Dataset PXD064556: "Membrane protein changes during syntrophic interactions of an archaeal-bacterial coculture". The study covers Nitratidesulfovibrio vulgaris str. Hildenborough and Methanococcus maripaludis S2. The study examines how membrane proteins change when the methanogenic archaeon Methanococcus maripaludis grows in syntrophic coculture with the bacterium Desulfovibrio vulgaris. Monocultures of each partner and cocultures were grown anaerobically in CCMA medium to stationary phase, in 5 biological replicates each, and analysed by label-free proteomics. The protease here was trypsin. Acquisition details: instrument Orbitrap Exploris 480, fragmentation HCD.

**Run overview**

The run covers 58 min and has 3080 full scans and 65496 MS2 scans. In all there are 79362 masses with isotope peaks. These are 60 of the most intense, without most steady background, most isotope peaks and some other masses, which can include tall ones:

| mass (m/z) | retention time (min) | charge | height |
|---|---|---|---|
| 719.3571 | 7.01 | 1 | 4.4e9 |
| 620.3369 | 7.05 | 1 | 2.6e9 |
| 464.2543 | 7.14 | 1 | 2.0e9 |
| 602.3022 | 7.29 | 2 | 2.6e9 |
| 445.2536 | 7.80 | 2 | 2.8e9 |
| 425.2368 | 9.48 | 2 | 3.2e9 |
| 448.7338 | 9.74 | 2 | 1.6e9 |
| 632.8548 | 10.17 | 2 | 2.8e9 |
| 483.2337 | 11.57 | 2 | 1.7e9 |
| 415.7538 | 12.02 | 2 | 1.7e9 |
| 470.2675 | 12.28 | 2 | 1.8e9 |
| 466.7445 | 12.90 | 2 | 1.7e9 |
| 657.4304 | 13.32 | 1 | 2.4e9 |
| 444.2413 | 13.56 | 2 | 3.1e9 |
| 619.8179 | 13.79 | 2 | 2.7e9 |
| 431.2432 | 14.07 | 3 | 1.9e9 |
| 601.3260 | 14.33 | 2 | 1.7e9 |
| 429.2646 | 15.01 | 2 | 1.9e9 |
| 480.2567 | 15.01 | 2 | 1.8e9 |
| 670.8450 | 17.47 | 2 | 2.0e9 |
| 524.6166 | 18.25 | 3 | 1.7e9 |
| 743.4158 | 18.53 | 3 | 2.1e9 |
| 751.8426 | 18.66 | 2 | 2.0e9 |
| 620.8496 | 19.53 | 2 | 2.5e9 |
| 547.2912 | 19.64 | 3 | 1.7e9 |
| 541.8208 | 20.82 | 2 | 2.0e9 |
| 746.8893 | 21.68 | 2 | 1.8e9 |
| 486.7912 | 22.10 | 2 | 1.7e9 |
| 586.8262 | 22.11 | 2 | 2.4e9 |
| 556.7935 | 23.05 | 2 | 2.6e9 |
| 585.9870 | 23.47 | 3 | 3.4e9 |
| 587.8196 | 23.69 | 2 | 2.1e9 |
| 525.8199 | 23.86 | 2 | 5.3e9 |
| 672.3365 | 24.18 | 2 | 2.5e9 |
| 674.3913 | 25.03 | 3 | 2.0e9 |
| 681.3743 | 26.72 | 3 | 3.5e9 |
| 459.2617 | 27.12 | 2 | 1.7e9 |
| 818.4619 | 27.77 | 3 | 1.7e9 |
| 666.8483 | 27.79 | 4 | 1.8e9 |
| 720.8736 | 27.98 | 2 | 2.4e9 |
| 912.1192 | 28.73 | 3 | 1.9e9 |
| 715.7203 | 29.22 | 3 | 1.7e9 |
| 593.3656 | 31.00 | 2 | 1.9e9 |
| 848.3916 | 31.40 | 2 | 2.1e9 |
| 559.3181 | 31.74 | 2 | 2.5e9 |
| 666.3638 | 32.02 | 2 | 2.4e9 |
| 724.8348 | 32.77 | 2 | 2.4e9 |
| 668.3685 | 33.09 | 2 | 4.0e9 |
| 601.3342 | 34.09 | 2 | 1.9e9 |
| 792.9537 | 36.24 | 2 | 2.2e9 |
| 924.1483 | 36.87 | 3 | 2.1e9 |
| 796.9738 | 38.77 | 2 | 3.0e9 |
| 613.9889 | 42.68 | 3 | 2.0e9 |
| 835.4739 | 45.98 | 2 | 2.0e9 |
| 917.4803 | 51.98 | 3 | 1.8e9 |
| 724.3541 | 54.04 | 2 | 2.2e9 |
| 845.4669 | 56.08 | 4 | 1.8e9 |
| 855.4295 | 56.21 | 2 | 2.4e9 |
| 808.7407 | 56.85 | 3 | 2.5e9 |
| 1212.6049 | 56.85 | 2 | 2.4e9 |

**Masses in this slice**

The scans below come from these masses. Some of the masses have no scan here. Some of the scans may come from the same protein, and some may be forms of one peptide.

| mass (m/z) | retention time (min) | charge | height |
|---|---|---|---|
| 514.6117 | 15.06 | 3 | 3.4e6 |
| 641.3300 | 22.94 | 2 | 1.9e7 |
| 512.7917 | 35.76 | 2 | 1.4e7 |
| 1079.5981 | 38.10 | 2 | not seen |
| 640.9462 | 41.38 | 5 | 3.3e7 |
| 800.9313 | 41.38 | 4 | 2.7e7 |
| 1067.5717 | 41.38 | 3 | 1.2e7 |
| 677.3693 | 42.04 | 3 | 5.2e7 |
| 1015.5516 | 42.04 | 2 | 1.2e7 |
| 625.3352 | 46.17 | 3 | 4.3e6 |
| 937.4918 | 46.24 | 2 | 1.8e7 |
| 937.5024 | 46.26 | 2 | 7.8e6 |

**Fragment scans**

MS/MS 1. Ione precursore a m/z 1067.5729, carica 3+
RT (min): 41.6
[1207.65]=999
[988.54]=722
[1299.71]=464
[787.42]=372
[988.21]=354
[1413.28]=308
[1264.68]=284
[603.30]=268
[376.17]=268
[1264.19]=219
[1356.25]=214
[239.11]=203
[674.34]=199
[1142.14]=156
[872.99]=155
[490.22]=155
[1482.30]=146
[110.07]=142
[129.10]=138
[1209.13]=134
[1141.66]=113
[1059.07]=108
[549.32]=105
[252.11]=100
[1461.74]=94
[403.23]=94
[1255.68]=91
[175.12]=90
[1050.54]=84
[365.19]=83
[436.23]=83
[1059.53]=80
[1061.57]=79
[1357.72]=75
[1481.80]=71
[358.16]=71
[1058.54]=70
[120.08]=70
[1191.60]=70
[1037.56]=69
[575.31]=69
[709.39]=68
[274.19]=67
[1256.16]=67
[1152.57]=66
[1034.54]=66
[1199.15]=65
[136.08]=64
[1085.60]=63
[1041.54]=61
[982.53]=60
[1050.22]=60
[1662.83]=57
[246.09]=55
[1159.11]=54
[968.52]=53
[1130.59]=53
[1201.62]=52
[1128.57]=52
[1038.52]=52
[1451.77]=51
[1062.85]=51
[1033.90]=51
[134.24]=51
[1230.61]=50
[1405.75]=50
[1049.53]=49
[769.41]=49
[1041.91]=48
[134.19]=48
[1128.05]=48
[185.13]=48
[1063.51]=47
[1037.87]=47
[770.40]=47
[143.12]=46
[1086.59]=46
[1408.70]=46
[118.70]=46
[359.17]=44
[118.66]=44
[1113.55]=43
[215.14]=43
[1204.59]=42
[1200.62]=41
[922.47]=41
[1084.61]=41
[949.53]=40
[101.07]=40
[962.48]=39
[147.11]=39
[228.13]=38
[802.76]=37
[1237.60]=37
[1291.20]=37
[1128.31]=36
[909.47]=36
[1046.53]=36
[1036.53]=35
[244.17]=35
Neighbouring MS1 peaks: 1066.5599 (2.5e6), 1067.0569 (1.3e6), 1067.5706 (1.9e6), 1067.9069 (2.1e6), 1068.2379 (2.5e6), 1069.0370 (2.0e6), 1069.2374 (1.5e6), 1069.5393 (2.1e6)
Ions assigned: 1207.65 y9, 988.54 b19-H2O^2+, 1299.71 y23^2+, 787.42 b7, 988.21 y26^3+, 1413.28 y25^2+, 603.30 b5, 376.17 b3, 1264.19 y22^2+, 1356.25 y24^2+, 239.11 b2, 674.34 b6, 872.99 y14^2+, 490.22 b4, 1482.30 y26^2+ isotope, 110.07 imm. H, 252.11 internal HN, 403.23 y3, 1255.68 y22-NH3^2+, 175.12 y1, 365.19 internal HNI, 436.23 internal HNIA, 1061.57 prec-H2O^3+, 1481.80 y26^2+, 358.16 b3-H2O, 575.31 a5, 709.39 y11^2+, 274.19 y2, 1199.15 y21-NH3^2+, 136.08 imm. Y, 246.09 internal GGM, 1159.11 y20^2+, 1130.59 y19^2+, 769.41 b7-H2O, 185.13 internal IA, 770.40 b7-NH3, 228.13 internal NI, 1291.20 y23-NH3^2+
Putative peptide: THHNIALPGGMVLDVVEPLRELYKDEVR - 0.99
Protein: GMP synthase [glutamine-hydrolyzing] subunit B (guaAB, Q6LYU3)

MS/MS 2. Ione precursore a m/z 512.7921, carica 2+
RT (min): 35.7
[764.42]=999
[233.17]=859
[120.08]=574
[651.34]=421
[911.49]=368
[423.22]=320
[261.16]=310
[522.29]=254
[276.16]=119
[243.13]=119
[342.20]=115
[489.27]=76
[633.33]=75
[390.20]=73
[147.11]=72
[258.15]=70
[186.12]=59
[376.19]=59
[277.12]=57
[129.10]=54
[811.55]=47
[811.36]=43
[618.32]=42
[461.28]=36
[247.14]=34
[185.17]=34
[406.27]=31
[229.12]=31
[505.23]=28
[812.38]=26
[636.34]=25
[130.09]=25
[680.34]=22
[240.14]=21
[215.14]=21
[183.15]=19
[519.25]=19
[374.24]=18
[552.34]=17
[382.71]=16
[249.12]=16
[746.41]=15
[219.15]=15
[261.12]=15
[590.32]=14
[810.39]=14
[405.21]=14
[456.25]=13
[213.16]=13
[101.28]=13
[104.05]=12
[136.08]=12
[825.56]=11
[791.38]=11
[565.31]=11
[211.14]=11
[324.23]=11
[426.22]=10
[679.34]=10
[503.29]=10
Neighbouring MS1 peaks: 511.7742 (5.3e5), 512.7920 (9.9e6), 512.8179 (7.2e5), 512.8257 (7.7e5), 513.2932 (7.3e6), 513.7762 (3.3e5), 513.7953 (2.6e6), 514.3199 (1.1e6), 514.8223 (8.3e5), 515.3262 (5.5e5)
Ions assigned: 764.42 y6, 233.17 a2, 120.08 imm. F, 651.34 y5, 911.49 y7, 423.22 y3, 261.16 b2, 522.29 y4, 276.16 y2, 243.13 internal IE, 342.20 internal IEV, 489.27 internal FIEV, 633.33 y5-H2O, 390.20 internal FIE, 147.11 y1, 258.15 y2-H2O, 376.19 internal EVF, 277.12 internal FE, 129.10 y1-H2O, 247.14 internal VF, 229.12 internal EV, 505.23 internal EVFE, 130.09 y1-NH3, 215.14 internal IE-CO, 374.24 b3, 382.71 y6^2+, 249.12 internal FE-CO, 746.41 y6-H2O, 219.15 internal VF-CO, 405.21 y3-H2O, 456.25 y7^2+, 503.29 b4
Putative peptide: LFIEVFEK - 0.99
Protein: GMP synthase [glutamine-hydrolyzing] subunit B (guaAB, Q6LYU3)

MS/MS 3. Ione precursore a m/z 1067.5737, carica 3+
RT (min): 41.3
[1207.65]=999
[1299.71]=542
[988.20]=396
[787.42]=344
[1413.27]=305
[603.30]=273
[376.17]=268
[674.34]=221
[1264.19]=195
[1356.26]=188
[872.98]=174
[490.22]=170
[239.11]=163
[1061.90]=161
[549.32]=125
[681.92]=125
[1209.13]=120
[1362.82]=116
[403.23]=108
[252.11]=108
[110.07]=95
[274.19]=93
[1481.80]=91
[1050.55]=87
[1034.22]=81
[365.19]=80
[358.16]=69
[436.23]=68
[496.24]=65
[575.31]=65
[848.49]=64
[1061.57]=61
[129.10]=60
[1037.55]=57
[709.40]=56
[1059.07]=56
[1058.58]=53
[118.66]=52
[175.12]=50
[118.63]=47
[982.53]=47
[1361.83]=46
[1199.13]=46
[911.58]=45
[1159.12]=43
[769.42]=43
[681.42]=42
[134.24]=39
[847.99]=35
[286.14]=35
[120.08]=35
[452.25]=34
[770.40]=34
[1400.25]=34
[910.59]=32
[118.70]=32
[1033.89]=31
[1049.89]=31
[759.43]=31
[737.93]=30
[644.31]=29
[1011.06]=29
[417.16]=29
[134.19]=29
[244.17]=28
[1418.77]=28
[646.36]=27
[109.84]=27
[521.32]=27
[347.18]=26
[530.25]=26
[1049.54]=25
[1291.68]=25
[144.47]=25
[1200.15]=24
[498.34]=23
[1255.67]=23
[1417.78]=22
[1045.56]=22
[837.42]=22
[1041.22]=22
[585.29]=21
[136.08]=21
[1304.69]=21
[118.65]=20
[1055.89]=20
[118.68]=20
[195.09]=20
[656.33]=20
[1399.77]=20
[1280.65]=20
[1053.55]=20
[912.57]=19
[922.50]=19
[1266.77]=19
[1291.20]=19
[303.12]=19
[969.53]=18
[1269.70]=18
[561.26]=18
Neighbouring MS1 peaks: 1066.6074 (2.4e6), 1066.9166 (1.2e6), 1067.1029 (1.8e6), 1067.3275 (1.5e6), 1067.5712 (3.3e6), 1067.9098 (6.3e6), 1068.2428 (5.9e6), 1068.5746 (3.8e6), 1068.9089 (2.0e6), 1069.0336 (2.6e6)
The same precursor as scan 1 and at about the same time. Shared peaks include scan 1's y14^2+, y20^2+, y22^2+, y23^2+, y24^2+, y25^2+, y26^2+ and y26^3+.
Ions assigned: 1207.65 y9, 1299.71 y23^2+, 988.20 y26^3+, 787.42 b7, 1413.27 y25^2+, 603.30 b5, 376.17 b3, 674.34 b6, 1264.19 y22^2+, 1356.26 y24^2+, 872.98 y14^2+, 490.22 b4, 239.11 b2, 1061.90 prec-NH3^3+, 403.23 y3, 252.11 internal HN, 110.07 imm. H, 274.19 y2, 1481.80 y26^2+, 1034.22 y27^3+ isotope, 365.19 internal HNI, 358.16 b3-H2O, 436.23 internal HNIA, 575.31 a5, 1061.57 prec-H2O^3+, 709.40 y11^2+, 175.12 y1, 1199.13 y21-NH3^2+, 1159.12 y20^2+, 769.42 b7-H2O, 770.40 b7-NH3, 1033.89 y27^3+, 759.43 a7, 646.36 y5, 1255.67 y22-NH3^2+, 1417.78 y11, 585.29 b5-H2O, 136.08 imm. Y, 656.33 b6-H2O, 1399.77 y11-H2O, 922.50 y7
Putative peptide: THHNIALPGGMVLDVVEPLRELYKDEVR - 0.99
Protein: GMP synthase [glutamine-hydrolyzing] subunit B (guaAB, Q6LYU3)

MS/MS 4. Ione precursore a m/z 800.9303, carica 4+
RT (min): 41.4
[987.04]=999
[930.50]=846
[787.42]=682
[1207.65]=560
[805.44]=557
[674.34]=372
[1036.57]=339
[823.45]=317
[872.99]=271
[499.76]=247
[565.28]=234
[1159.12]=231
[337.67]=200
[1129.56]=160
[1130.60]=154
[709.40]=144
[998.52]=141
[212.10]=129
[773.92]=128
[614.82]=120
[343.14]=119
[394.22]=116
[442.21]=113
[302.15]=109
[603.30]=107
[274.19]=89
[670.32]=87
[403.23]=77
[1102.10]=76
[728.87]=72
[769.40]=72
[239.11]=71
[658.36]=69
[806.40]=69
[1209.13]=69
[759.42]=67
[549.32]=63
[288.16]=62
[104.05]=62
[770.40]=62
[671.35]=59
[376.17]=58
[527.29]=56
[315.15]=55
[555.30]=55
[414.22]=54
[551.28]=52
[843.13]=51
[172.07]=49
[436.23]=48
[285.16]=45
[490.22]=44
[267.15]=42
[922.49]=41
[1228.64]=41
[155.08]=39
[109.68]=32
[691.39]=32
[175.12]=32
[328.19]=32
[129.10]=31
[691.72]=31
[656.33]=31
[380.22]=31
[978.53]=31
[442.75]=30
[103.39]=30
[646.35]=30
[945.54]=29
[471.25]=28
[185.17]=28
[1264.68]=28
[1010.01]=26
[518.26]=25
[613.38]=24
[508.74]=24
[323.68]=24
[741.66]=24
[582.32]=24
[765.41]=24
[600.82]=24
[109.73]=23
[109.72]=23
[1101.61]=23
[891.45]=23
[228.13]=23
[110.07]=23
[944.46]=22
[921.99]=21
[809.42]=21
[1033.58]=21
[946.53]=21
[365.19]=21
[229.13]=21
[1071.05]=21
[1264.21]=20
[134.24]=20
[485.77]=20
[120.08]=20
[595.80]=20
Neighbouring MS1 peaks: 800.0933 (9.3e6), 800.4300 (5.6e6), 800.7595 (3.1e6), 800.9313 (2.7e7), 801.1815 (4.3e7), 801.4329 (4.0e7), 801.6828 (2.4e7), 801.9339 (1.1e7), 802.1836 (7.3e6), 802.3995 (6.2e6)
The same neutral mass as scan 1, in a different charge state and at about the same time. Recurring here: scan 1's y1, y2, y3, y9, y11^2+, y14^2+, y19^2+ and y20^2+.
Ions assigned: 987.04 y16^2+, 930.50 y15^2+, 787.42 b7, 1207.65 y9, 805.44 y21^3+, 674.34 b6, 1036.57 y17^2+, 823.45 y13^2+, 872.99 y14^2+, 499.76 b10^2+, 565.28 b11^2+, 1159.12 y20^2+, 337.67 b6^2+, 1129.56 b11, 1130.60 y19^2+, 709.40 y11^2+, 998.52 b10, 212.10 internal PGG, 773.92 y12^2+, 614.82 b12^2+, 343.14 internal PGGM, 394.22 b7^2+, 442.21 internal PGGMV, 302.15 b5^2+, 603.30 b5, 274.19 y2, 403.23 y3, 1102.10 y18^2+, 728.87 b14^2+, 769.40 b7-H2O, 239.11 b2, 658.36 y16^3+, 104.05 imm. M, 770.40 b7-NH3, 671.35 b13^2+, 376.17 b3, 555.30 internal PGGMVL, 843.13 y22^3+, 436.23 internal HNIA, 490.22 b4, 922.49 y7, 1228.64 b12, 155.08 internal PG, 691.39 y17^3+, 175.12 y1, 328.19 internal VLD, 656.33 b6-H2O, 978.53 y16-NH3^2+, 442.75 b8^2+, 646.35 y5, 471.25 b9^2+, 518.26 y4, 323.68 y5^2+, 582.32 y14^3+, 765.41 y12-NH3^2+, 228.13 internal NI, 110.07 imm. H, 921.99 y15-NH3^2+, 809.42 y6, 365.19 internal HNI
Putative peptide: THHNIALPGGMVLDVVEPLRELYKDEVR - 0.99
Protein: GMP synthase [glutamine-hydrolyzing] subunit B (guaAB, Q6LYU3)

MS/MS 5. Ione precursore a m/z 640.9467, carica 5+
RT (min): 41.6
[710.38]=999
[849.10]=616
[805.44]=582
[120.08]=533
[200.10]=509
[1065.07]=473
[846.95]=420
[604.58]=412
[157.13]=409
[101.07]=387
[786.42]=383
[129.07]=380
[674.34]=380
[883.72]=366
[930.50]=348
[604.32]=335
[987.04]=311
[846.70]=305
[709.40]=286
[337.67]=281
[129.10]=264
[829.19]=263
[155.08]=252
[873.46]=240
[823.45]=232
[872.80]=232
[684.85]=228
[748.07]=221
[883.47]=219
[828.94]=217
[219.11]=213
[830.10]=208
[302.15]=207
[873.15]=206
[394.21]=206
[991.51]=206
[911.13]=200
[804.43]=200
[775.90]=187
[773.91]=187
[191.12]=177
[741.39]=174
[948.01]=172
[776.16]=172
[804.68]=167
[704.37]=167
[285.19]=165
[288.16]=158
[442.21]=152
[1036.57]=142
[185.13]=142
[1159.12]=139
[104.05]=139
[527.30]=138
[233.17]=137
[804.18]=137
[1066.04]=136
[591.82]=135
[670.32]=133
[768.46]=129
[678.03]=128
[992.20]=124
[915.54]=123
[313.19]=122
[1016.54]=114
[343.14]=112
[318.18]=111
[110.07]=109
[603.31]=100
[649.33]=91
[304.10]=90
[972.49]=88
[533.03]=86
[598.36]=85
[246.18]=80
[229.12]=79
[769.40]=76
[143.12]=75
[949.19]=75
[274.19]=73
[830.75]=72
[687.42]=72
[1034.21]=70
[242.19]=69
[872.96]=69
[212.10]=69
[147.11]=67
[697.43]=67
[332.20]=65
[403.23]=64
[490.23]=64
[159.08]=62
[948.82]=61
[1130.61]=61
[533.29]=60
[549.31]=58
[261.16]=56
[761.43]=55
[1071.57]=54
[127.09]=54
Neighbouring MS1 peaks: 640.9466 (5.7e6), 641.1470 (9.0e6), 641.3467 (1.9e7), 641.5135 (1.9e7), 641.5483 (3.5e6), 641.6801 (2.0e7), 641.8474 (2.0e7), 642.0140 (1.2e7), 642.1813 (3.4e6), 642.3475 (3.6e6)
The same neutral mass as scan 1, in a different charge state and at about the same time. The peaks in common include that scan's b6, y2, y11^2+, y19^2+ and y20^2+.
Ions assigned: 805.44 y21^3+, 674.34 b6, 930.50 y15^2+, 604.32 y9^2+, 987.04 y16^2+, 709.40 y11^2+, 337.67 b6^2+, 823.45 y13^2+, 302.15 b5^2+, 394.21 b7^2+, 773.91 y12^2+, 442.21 internal PGGMV, 1036.57 y17^2+, 1159.12 y20^2+, 104.05 imm. M, 343.14 internal PGGM, 110.07 imm. H, 274.19 y2, 212.10 internal PGG, 1130.61 y19^2+, 549.31 y13^3+
Putative peptide: THHNIALPGGMVLDVVEPLRELYKDEVR - 0.99
Protein: GMP synthase [glutamine-hydrolyzing] subunit B (guaAB, Q6LYU3)

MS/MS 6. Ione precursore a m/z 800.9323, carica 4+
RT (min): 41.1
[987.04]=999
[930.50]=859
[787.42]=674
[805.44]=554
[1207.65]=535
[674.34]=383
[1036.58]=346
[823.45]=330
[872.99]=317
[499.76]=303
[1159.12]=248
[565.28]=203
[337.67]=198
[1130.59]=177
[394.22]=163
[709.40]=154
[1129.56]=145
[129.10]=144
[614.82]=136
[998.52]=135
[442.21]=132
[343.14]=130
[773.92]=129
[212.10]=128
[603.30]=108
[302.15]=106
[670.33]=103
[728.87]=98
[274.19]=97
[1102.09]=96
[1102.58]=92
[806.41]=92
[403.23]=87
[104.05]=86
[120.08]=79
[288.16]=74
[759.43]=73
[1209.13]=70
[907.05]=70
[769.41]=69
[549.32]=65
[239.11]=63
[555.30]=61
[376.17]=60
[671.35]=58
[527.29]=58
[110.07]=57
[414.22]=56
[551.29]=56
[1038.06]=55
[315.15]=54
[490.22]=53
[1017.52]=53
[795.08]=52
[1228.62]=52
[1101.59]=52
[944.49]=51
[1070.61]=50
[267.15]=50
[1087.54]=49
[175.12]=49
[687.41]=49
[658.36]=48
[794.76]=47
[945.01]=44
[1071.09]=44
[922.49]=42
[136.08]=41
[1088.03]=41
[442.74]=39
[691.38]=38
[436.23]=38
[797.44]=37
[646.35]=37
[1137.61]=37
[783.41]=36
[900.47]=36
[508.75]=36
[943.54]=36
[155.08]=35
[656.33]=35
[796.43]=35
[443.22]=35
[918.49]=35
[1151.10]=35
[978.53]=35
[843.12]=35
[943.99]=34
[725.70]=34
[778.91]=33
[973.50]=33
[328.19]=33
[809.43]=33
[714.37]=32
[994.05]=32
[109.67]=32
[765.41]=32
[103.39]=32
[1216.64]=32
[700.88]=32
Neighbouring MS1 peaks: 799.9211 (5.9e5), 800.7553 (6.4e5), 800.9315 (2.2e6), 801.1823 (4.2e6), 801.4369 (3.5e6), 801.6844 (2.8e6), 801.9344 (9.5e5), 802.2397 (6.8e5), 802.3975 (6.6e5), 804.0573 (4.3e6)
Same neutral mass as scan 3, at another charge and at about the same time. The peaks in common include that scan's y1, y2, y3, y5, y9, y11^2+, y14^2+ and y20^2+.
Ions assigned: 987.04 y16^2+, 930.50 y15^2+, 787.42 b7, 805.44 y21^3+, 1207.65 y9, 674.34 b6, 1036.58 y17^2+, 823.45 y13^2+, 872.99 y14^2+, 499.76 b10^2+, 1159.12 y20^2+, 565.28 b11^2+, 337.67 b6^2+, 1130.59 y19^2+, 394.22 b7^2+, 709.40 y11^2+, 1129.56 b11, 614.82 b12^2+, 998.52 b10, 442.21 internal PGGMV, 343.14 internal PGGM, 773.92 y12^2+, 212.10 internal PGG, 603.30 b5, 302.15 b5^2+, 728.87 b14^2+, 274.19 y2, 1102.09 y18^2+, 403.23 y3, 104.05 imm. M, 759.43 a7, 769.41 b7-H2O, 239.11 b2, 555.30 internal PGGMVL, 376.17 b3, 671.35 b13^2+, 110.07 imm. H, 490.22 b4, 1228.62 b12, 175.12 y1, 658.36 y16^3+, 136.08 imm. Y, 442.74 b8^2+, 691.38 y17^3+, 436.23 internal HNIA, 646.35 y5, 155.08 internal PG, 656.33 b6-H2O, 796.43 prec-H2O^4+, 978.53 y16-NH3^2+, 843.12 y22^3+, 328.19 internal VLD, 809.43 y6, 765.41 y12-NH3^2+, 700.88 y11-NH3^2+
Putative peptide: THHNIALPGGMVLDVVEPLRELYKDEVR - 0.99
Protein: GMP synthase [glutamine-hydrolyzing] subunit B (guaAB, Q6LYU3)

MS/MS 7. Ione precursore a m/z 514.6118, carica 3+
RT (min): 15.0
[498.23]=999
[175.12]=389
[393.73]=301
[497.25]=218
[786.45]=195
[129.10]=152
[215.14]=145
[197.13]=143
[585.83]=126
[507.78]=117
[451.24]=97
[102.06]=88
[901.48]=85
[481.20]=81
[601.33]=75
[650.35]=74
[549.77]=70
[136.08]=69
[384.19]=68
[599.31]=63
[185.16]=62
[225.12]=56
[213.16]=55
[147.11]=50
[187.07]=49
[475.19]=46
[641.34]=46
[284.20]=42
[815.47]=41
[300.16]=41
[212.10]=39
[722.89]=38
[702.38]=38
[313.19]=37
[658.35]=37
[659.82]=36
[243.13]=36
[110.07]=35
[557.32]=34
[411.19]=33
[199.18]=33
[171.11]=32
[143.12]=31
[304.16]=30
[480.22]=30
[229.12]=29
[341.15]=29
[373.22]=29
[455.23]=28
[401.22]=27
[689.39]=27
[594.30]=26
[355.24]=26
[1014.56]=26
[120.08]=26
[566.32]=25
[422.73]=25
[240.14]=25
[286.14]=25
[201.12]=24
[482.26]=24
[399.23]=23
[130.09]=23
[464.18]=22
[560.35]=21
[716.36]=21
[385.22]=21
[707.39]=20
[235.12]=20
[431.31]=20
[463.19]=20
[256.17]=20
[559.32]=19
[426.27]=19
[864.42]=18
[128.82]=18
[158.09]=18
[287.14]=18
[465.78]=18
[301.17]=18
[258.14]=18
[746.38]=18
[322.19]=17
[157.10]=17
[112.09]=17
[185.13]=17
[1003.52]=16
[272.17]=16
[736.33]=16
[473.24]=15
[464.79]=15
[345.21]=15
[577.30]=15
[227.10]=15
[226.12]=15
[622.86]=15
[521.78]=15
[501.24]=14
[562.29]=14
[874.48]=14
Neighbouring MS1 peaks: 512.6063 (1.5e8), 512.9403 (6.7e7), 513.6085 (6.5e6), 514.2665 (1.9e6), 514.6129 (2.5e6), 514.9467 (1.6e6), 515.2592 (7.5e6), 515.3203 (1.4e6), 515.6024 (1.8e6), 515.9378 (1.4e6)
Ions assigned: 393.73 y6^2+, 786.45 y6, 129.10 y1-H2O, 215.14 a2, 585.83 y10^2+, 507.78 y8^2+, 451.24 y7^2+, 102.06 a1, 901.48 y7, 650.35 y11^2+, 225.12 b2-H2O, 147.11 y1, 243.13 b2, 557.32 y9^2+, 411.19 b4-H2O, 689.39 y5, 1014.56 y8, 286.14 internal EGV, 130.09 y1-NH3, 560.35 y4, 431.31 y3, 112.09 imm. R-NH3
Putative peptide: ELEGVIDPEEKRK - 0.99
Protein: GMP synthase [glutamine-hydrolyzing] subunit B (guaAB, Q6LYU3)
Probably mixed in: VAEIKEKFPEPTR, charge 3, m/z 515.29; its peaks: 171.11 b2, 175.12 y1, 373.22 y3, 746.38 y6, 874.48 y7, 1003.52 y8

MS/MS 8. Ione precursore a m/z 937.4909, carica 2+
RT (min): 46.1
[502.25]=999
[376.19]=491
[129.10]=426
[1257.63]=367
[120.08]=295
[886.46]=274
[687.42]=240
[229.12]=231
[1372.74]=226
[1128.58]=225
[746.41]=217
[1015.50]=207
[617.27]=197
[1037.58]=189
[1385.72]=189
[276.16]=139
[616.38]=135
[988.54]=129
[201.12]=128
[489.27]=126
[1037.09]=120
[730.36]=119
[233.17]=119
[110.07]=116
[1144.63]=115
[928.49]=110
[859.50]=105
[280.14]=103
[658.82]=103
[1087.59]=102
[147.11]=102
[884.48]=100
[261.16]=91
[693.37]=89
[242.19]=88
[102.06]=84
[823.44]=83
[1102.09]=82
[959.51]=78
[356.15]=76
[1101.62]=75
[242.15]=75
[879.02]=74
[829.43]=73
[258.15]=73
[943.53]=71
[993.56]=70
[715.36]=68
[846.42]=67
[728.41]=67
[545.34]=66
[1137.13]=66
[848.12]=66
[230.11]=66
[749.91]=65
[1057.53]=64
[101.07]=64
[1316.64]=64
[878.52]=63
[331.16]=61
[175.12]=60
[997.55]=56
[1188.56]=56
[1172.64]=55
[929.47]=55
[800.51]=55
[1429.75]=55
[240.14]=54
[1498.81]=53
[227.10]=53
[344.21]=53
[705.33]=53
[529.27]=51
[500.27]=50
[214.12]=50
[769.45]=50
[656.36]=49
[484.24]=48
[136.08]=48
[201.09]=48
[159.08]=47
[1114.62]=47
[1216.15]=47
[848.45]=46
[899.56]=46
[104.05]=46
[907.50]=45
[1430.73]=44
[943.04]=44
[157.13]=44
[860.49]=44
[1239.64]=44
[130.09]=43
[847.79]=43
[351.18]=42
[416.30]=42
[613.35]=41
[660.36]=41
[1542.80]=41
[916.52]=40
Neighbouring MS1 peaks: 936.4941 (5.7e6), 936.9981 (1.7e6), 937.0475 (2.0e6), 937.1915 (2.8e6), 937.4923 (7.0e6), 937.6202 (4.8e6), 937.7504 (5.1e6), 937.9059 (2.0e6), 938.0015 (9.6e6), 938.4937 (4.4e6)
Ions assigned: 502.25 y4, 376.19 b3, 129.10 y1-H2O, 1257.63 y11, 120.08 imm. F, 886.46 y8, 229.12 b2, 1372.74 b12, 1128.58 y10, 746.41 b6, 1015.50 y9, 1385.72 y12, 276.16 y2, 988.54 b8, 201.12 a2, 489.27 b4, 730.36 y6, 233.17 internal IF-CO, 1144.63 b10, 928.49 prec-H2O^2+, 859.50 b7, 147.11 y1, 261.16 internal IF, 693.37 y12^2+, 242.19 internal LK, 102.06 imm. E, 823.44 y14^2+, 356.15 internal PEE, 829.43 y7, 258.15 y2-H2O, 749.91 y13^2+, 1498.81 y13, 227.10 internal PE, 484.24 y4-H2O, 130.09 y1-NH3
Putative peptide: DIFLKELEGVIDPEEK - 0.90
Protein: GMP synthase [glutamine-hydrolyzing] subunit B (guaAB, Q6LYU3)

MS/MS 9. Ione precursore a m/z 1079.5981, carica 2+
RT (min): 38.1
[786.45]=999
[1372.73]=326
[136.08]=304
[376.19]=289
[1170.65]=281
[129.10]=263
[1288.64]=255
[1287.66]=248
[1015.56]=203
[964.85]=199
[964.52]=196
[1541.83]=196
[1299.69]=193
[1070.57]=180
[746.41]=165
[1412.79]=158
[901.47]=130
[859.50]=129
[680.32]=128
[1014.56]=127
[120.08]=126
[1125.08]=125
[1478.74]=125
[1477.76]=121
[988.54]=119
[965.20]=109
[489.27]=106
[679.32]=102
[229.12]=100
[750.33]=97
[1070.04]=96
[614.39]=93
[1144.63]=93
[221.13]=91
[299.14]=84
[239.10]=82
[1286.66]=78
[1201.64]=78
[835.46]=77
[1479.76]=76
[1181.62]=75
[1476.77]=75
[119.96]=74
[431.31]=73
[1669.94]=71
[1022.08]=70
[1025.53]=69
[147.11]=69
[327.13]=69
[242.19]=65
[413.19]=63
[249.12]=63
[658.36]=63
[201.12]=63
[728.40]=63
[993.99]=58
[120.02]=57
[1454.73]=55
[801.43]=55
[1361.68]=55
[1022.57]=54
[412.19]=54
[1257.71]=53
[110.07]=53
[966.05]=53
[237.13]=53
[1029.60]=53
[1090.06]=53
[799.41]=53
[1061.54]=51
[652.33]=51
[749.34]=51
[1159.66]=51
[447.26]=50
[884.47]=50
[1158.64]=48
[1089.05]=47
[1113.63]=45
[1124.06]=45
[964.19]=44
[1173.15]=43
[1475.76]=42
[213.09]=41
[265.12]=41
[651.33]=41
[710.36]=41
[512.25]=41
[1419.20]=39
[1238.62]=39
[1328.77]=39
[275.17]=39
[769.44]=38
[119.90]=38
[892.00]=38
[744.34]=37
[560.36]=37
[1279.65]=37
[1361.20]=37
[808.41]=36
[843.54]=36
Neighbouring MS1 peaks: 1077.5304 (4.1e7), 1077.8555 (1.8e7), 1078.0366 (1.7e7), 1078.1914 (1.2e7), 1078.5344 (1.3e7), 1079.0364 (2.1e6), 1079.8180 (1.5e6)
Against scan 8, the neutral mass is about 284.21 Da heavier. Shared peaks include scan 8's b3, b4, b6, b7, b8, b10, b12 and y1. Shifted by that mass: that scan's y2 to 560.36 (y4 here), y4 to 786.45 (y6 here), y6 to 1014.56 (y8 here), y7 to 1113.63 (y9 here), y8 to 1170.65 (y10 here).
Ions assigned: 786.45 y6, 1372.73 b12, 376.19 b3, 1170.65 y10, 129.10 y1-H2O, 1541.83 y13, 1299.69 y11, 746.41 b6, 1412.79 y12, 901.47 y7, 859.50 b7, 1014.56 y8, 120.08 imm. F, 988.54 b8, 489.27 b4, 229.12 b2, 1144.63 b10, 835.46 y14^2+, 431.31 y3, 1669.94 y14, 1022.08 y17^2+, 147.11 y1, 242.19 internal LK, 201.12 a2, 728.40 b6-H2O, 1257.71 b11, 1113.63 y9, 213.09 internal DP, 892.00 y15^2+, 560.36 y4
Putative peptide: DIFLKELEGVIDPEEKRK - 0.99
Protein: GMP synthase [glutamine-hydrolyzing] subunit B (guaAB, Q6LYU3)

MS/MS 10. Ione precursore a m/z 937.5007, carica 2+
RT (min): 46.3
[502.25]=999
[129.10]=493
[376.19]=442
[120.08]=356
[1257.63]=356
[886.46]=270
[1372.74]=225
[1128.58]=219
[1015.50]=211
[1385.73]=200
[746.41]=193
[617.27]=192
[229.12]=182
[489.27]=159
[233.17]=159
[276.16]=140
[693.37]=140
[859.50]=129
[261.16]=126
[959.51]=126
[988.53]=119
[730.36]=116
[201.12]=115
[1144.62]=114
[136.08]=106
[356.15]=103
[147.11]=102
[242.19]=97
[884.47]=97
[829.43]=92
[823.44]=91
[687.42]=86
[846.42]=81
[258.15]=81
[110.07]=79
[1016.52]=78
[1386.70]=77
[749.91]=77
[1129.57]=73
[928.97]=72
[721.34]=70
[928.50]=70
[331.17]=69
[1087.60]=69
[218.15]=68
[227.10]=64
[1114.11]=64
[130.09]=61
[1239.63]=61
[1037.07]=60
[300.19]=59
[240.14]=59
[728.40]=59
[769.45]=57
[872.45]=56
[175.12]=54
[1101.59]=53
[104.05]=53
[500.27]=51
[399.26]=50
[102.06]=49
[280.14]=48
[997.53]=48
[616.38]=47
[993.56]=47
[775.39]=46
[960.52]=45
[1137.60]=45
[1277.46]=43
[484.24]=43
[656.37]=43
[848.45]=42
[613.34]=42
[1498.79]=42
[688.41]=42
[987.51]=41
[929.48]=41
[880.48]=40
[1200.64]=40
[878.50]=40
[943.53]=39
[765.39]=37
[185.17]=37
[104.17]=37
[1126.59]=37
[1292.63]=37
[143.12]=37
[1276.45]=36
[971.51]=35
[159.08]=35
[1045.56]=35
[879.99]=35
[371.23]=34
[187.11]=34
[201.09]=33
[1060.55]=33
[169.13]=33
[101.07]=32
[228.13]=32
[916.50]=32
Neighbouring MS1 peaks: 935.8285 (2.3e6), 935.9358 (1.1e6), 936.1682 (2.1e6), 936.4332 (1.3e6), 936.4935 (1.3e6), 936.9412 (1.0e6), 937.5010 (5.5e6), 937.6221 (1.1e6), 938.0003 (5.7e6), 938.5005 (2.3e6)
The same precursor as scan 8 and at about the same time. Recurring here: scan 8's y9, y10, y11, y12, y12^2+, y13, y13^2+ and y14^2+.
Ions assigned: 502.25 y4, 129.10 y1-H2O, 376.19 b3, 120.08 imm. F, 1257.63 y11, 886.46 y8, 1372.74 b12, 1128.58 y10, 1015.50 y9, 1385.73 y12, 746.41 b6, 617.27 y5, 229.12 b2, 489.27 b4, 276.16 y2, 693.37 y12^2+, 859.50 b7, 988.53 b8, 730.36 y6, 201.12 a2, 1144.62 b10, 356.15 internal PEE, 147.11 y1, 242.19 internal LK, 829.43 y7, 823.44 y14^2+, 258.15 y2-H2O, 749.91 y13^2+, 928.97 prec-NH3^2+, 928.50 prec-H2O^2+, 227.10 internal PE, 130.09 y1-NH3, 1239.63 y11-H2O, 728.40 b6-H2O, 500.27 internal KELE, 102.06 imm. E, 484.24 y4-H2O, 1498.79 y13, 971.51 b8-NH3, 1045.56 b9, 879.99 y15^2+, 371.23 internal LKE
Putative peptide: DIFLKELEGVIDPEEK - 0.99
Protein: GMP synthase [glutamine-hydrolyzing] subunit B (guaAB, Q6LYU3)
Probably mixed in: FLMDESKDVNINIGEKVSVLNAEIKLADIEAEAK, charge 4, m/z 937.25; its peaks: 218.15 y2, 261.16 b2, 775.39 y7, 846.42 y8, 959.51 y9, 1087.60 y10, 1292.63 b11

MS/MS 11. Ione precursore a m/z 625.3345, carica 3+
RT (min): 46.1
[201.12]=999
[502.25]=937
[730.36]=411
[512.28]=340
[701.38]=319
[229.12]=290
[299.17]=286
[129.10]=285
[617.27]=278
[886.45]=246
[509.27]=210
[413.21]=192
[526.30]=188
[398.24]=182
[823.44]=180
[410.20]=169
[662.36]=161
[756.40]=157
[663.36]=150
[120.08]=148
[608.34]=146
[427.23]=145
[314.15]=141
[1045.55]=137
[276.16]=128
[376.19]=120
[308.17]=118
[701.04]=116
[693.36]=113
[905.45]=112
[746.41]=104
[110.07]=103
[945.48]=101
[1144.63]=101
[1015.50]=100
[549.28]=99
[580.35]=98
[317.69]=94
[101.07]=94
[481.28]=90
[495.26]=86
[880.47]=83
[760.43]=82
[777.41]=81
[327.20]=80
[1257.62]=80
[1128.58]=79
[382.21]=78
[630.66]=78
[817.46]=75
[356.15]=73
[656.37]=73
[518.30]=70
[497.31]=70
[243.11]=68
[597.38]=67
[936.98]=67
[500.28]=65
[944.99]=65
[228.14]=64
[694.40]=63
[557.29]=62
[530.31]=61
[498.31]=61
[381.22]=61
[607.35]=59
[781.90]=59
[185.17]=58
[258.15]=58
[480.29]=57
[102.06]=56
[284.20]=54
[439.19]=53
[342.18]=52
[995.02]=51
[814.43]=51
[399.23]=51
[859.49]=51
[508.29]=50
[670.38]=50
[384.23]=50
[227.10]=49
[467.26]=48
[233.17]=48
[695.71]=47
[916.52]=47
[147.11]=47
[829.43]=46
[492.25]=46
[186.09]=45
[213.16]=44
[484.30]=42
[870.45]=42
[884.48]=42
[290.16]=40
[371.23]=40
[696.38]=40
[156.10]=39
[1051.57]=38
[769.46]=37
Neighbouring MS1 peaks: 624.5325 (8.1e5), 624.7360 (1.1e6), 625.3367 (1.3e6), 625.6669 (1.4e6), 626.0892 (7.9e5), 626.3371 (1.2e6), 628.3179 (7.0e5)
Same neutral mass as scan 10, at another charge and at about the same time. The peaks in common include that scan's y6, y7, y8, y9, y10, y11, y12^2+ and y14^2+.
Ions assigned: 201.12 a2, 502.25 y4, 730.36 y6, 229.12 b2, 129.10 y1-H2O, 617.27 y5, 886.45 y8, 823.44 y14^2+, 120.08 imm. F, 1045.55 b9, 276.16 y2, 376.19 b3, 693.36 y12^2+, 746.41 b6, 1144.63 b10, 1015.50 y9, 1257.62 y11, 1128.58 y10, 356.15 internal PEE, 518.30 internal FLKE, 500.28 y13^3+, 258.15 y2-H2O, 102.06 imm. E, 814.43 y14-H2O^2+, 859.49 b7, 147.11 y1, 829.43 y7, 371.23 internal LKE
Putative peptide: DIFLKELEGVIDPEEK - 0.99
Protein: GMP synthase [glutamine-hydrolyzing] subunit B (guaAB, Q6LYU3)

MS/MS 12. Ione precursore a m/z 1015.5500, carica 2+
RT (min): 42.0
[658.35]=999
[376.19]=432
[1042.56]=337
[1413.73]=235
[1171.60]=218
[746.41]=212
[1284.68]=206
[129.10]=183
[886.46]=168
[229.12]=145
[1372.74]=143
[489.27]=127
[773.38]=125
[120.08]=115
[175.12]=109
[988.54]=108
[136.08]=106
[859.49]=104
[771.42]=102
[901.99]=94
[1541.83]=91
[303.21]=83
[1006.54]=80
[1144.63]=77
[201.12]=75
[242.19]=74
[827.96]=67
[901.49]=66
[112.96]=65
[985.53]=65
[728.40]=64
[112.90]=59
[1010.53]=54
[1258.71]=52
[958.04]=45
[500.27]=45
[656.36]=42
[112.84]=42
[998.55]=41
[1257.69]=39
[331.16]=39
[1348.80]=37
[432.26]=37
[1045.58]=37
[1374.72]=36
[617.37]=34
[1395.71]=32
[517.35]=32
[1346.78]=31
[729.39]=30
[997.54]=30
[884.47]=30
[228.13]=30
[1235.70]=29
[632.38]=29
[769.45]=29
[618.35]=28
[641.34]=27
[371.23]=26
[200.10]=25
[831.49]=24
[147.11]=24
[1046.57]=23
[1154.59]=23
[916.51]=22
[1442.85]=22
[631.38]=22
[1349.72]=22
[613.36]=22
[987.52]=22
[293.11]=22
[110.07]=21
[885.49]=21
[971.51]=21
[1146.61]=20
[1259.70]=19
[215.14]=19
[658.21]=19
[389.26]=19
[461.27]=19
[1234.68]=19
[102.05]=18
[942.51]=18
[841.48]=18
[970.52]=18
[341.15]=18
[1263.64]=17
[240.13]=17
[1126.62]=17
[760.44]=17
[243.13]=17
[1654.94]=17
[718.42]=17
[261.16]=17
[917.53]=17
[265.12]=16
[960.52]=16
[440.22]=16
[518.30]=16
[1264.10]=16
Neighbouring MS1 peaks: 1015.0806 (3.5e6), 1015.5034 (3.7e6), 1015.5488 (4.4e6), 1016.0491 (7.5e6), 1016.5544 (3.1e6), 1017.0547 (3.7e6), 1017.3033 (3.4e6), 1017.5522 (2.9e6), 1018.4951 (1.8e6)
Relative to scan 9, this peptide measures about 128.10 Da lighter. The peaks in common include that scan's b2, b3, b4, b6, b7, b8, b10 and b12. Moved by the same mass: scan 9's y3 to 303.21 (y2 here), y4 to 432.26 (y3 here), y6 to 658.35 (y5 here), y7 to 773.38 (y6 here), y8 to 886.46 (y7 here).
Ions assigned: 658.35 y5, 376.19 b3, 1042.56 y9, 1413.73 y12, 1171.60 y10, 746.41 b6, 1284.68 y11, 886.46 y7, 229.12 b2, 1372.74 b12, 489.27 b4, 773.38 y6, 120.08 imm. F, 175.12 y1, 988.54 b8, 859.49 b7, 771.42 y13^2+, 901.99 y15^2+ isotope, 1541.83 y13, 303.21 y2, 1006.54 prec-H2O^2+, 1144.63 b10, 201.12 a2, 242.19 internal LK, 827.96 y14^2+, 901.49 y15^2+, 985.53 y8, 728.40 b6-H2O, 958.04 y16^2+, 500.27 internal KELE, 432.26 y3, 617.37 b5, 1395.71 y12-H2O, 371.23 internal LKE, 831.49 a7, 971.51 b8-NH3, 215.14 internal EL-CO, 389.26 internal FLK, 461.27 a4, 102.05 imm. E, 841.48 b7-H2O, 1126.62 b10-H2O, 243.13 internal EL, 261.16 internal IF, 518.30 internal FLKE
Putative peptide: DIFLKELEGVIDPEEKR - 0.99
Protein: GMP synthase [glutamine-hydrolyzing] subunit B (guaAB, Q6LYU3)

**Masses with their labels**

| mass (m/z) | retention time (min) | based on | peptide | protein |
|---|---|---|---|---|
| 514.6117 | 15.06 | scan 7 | ELEGVIDPEEKRK | guaAB |
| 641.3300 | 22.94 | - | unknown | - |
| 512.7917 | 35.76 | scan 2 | LFIEVFEK | guaAB |
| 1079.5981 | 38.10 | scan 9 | DIFLKELEGVIDPEEKRK | guaAB |
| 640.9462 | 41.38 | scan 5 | THHNIALPGGMVLDVVEPLRELYKDEVR | guaAB |
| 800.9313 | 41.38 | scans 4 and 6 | THHNIALPGGMVLDVVEPLRELYKDEVR | guaAB |
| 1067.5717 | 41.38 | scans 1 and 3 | THHNIALPGGMVLDVVEPLRELYKDEVR | guaAB |
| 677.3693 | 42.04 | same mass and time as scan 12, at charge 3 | DIFLKELEGVIDPEEKR | guaAB |
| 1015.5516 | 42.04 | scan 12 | DIFLKELEGVIDPEEKR | guaAB |
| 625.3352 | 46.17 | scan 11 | DIFLKELEGVIDPEEK | guaAB |
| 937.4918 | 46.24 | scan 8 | DIFLKELEGVIDPEEK | guaAB |
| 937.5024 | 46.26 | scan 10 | DIFLKELEGVIDPEEK | guaAB |

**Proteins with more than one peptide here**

- Scans 1, 2, 3, 4, 5, 6, 7, 8, 9, 10, 11 and 12: 6 peptides of GMP synthase [glutamine-hydrolyzing] subunit B (guaAB, Q6LYU3). These scans cover residues 86-103, 108-115 and 143-170 of its 310 residues.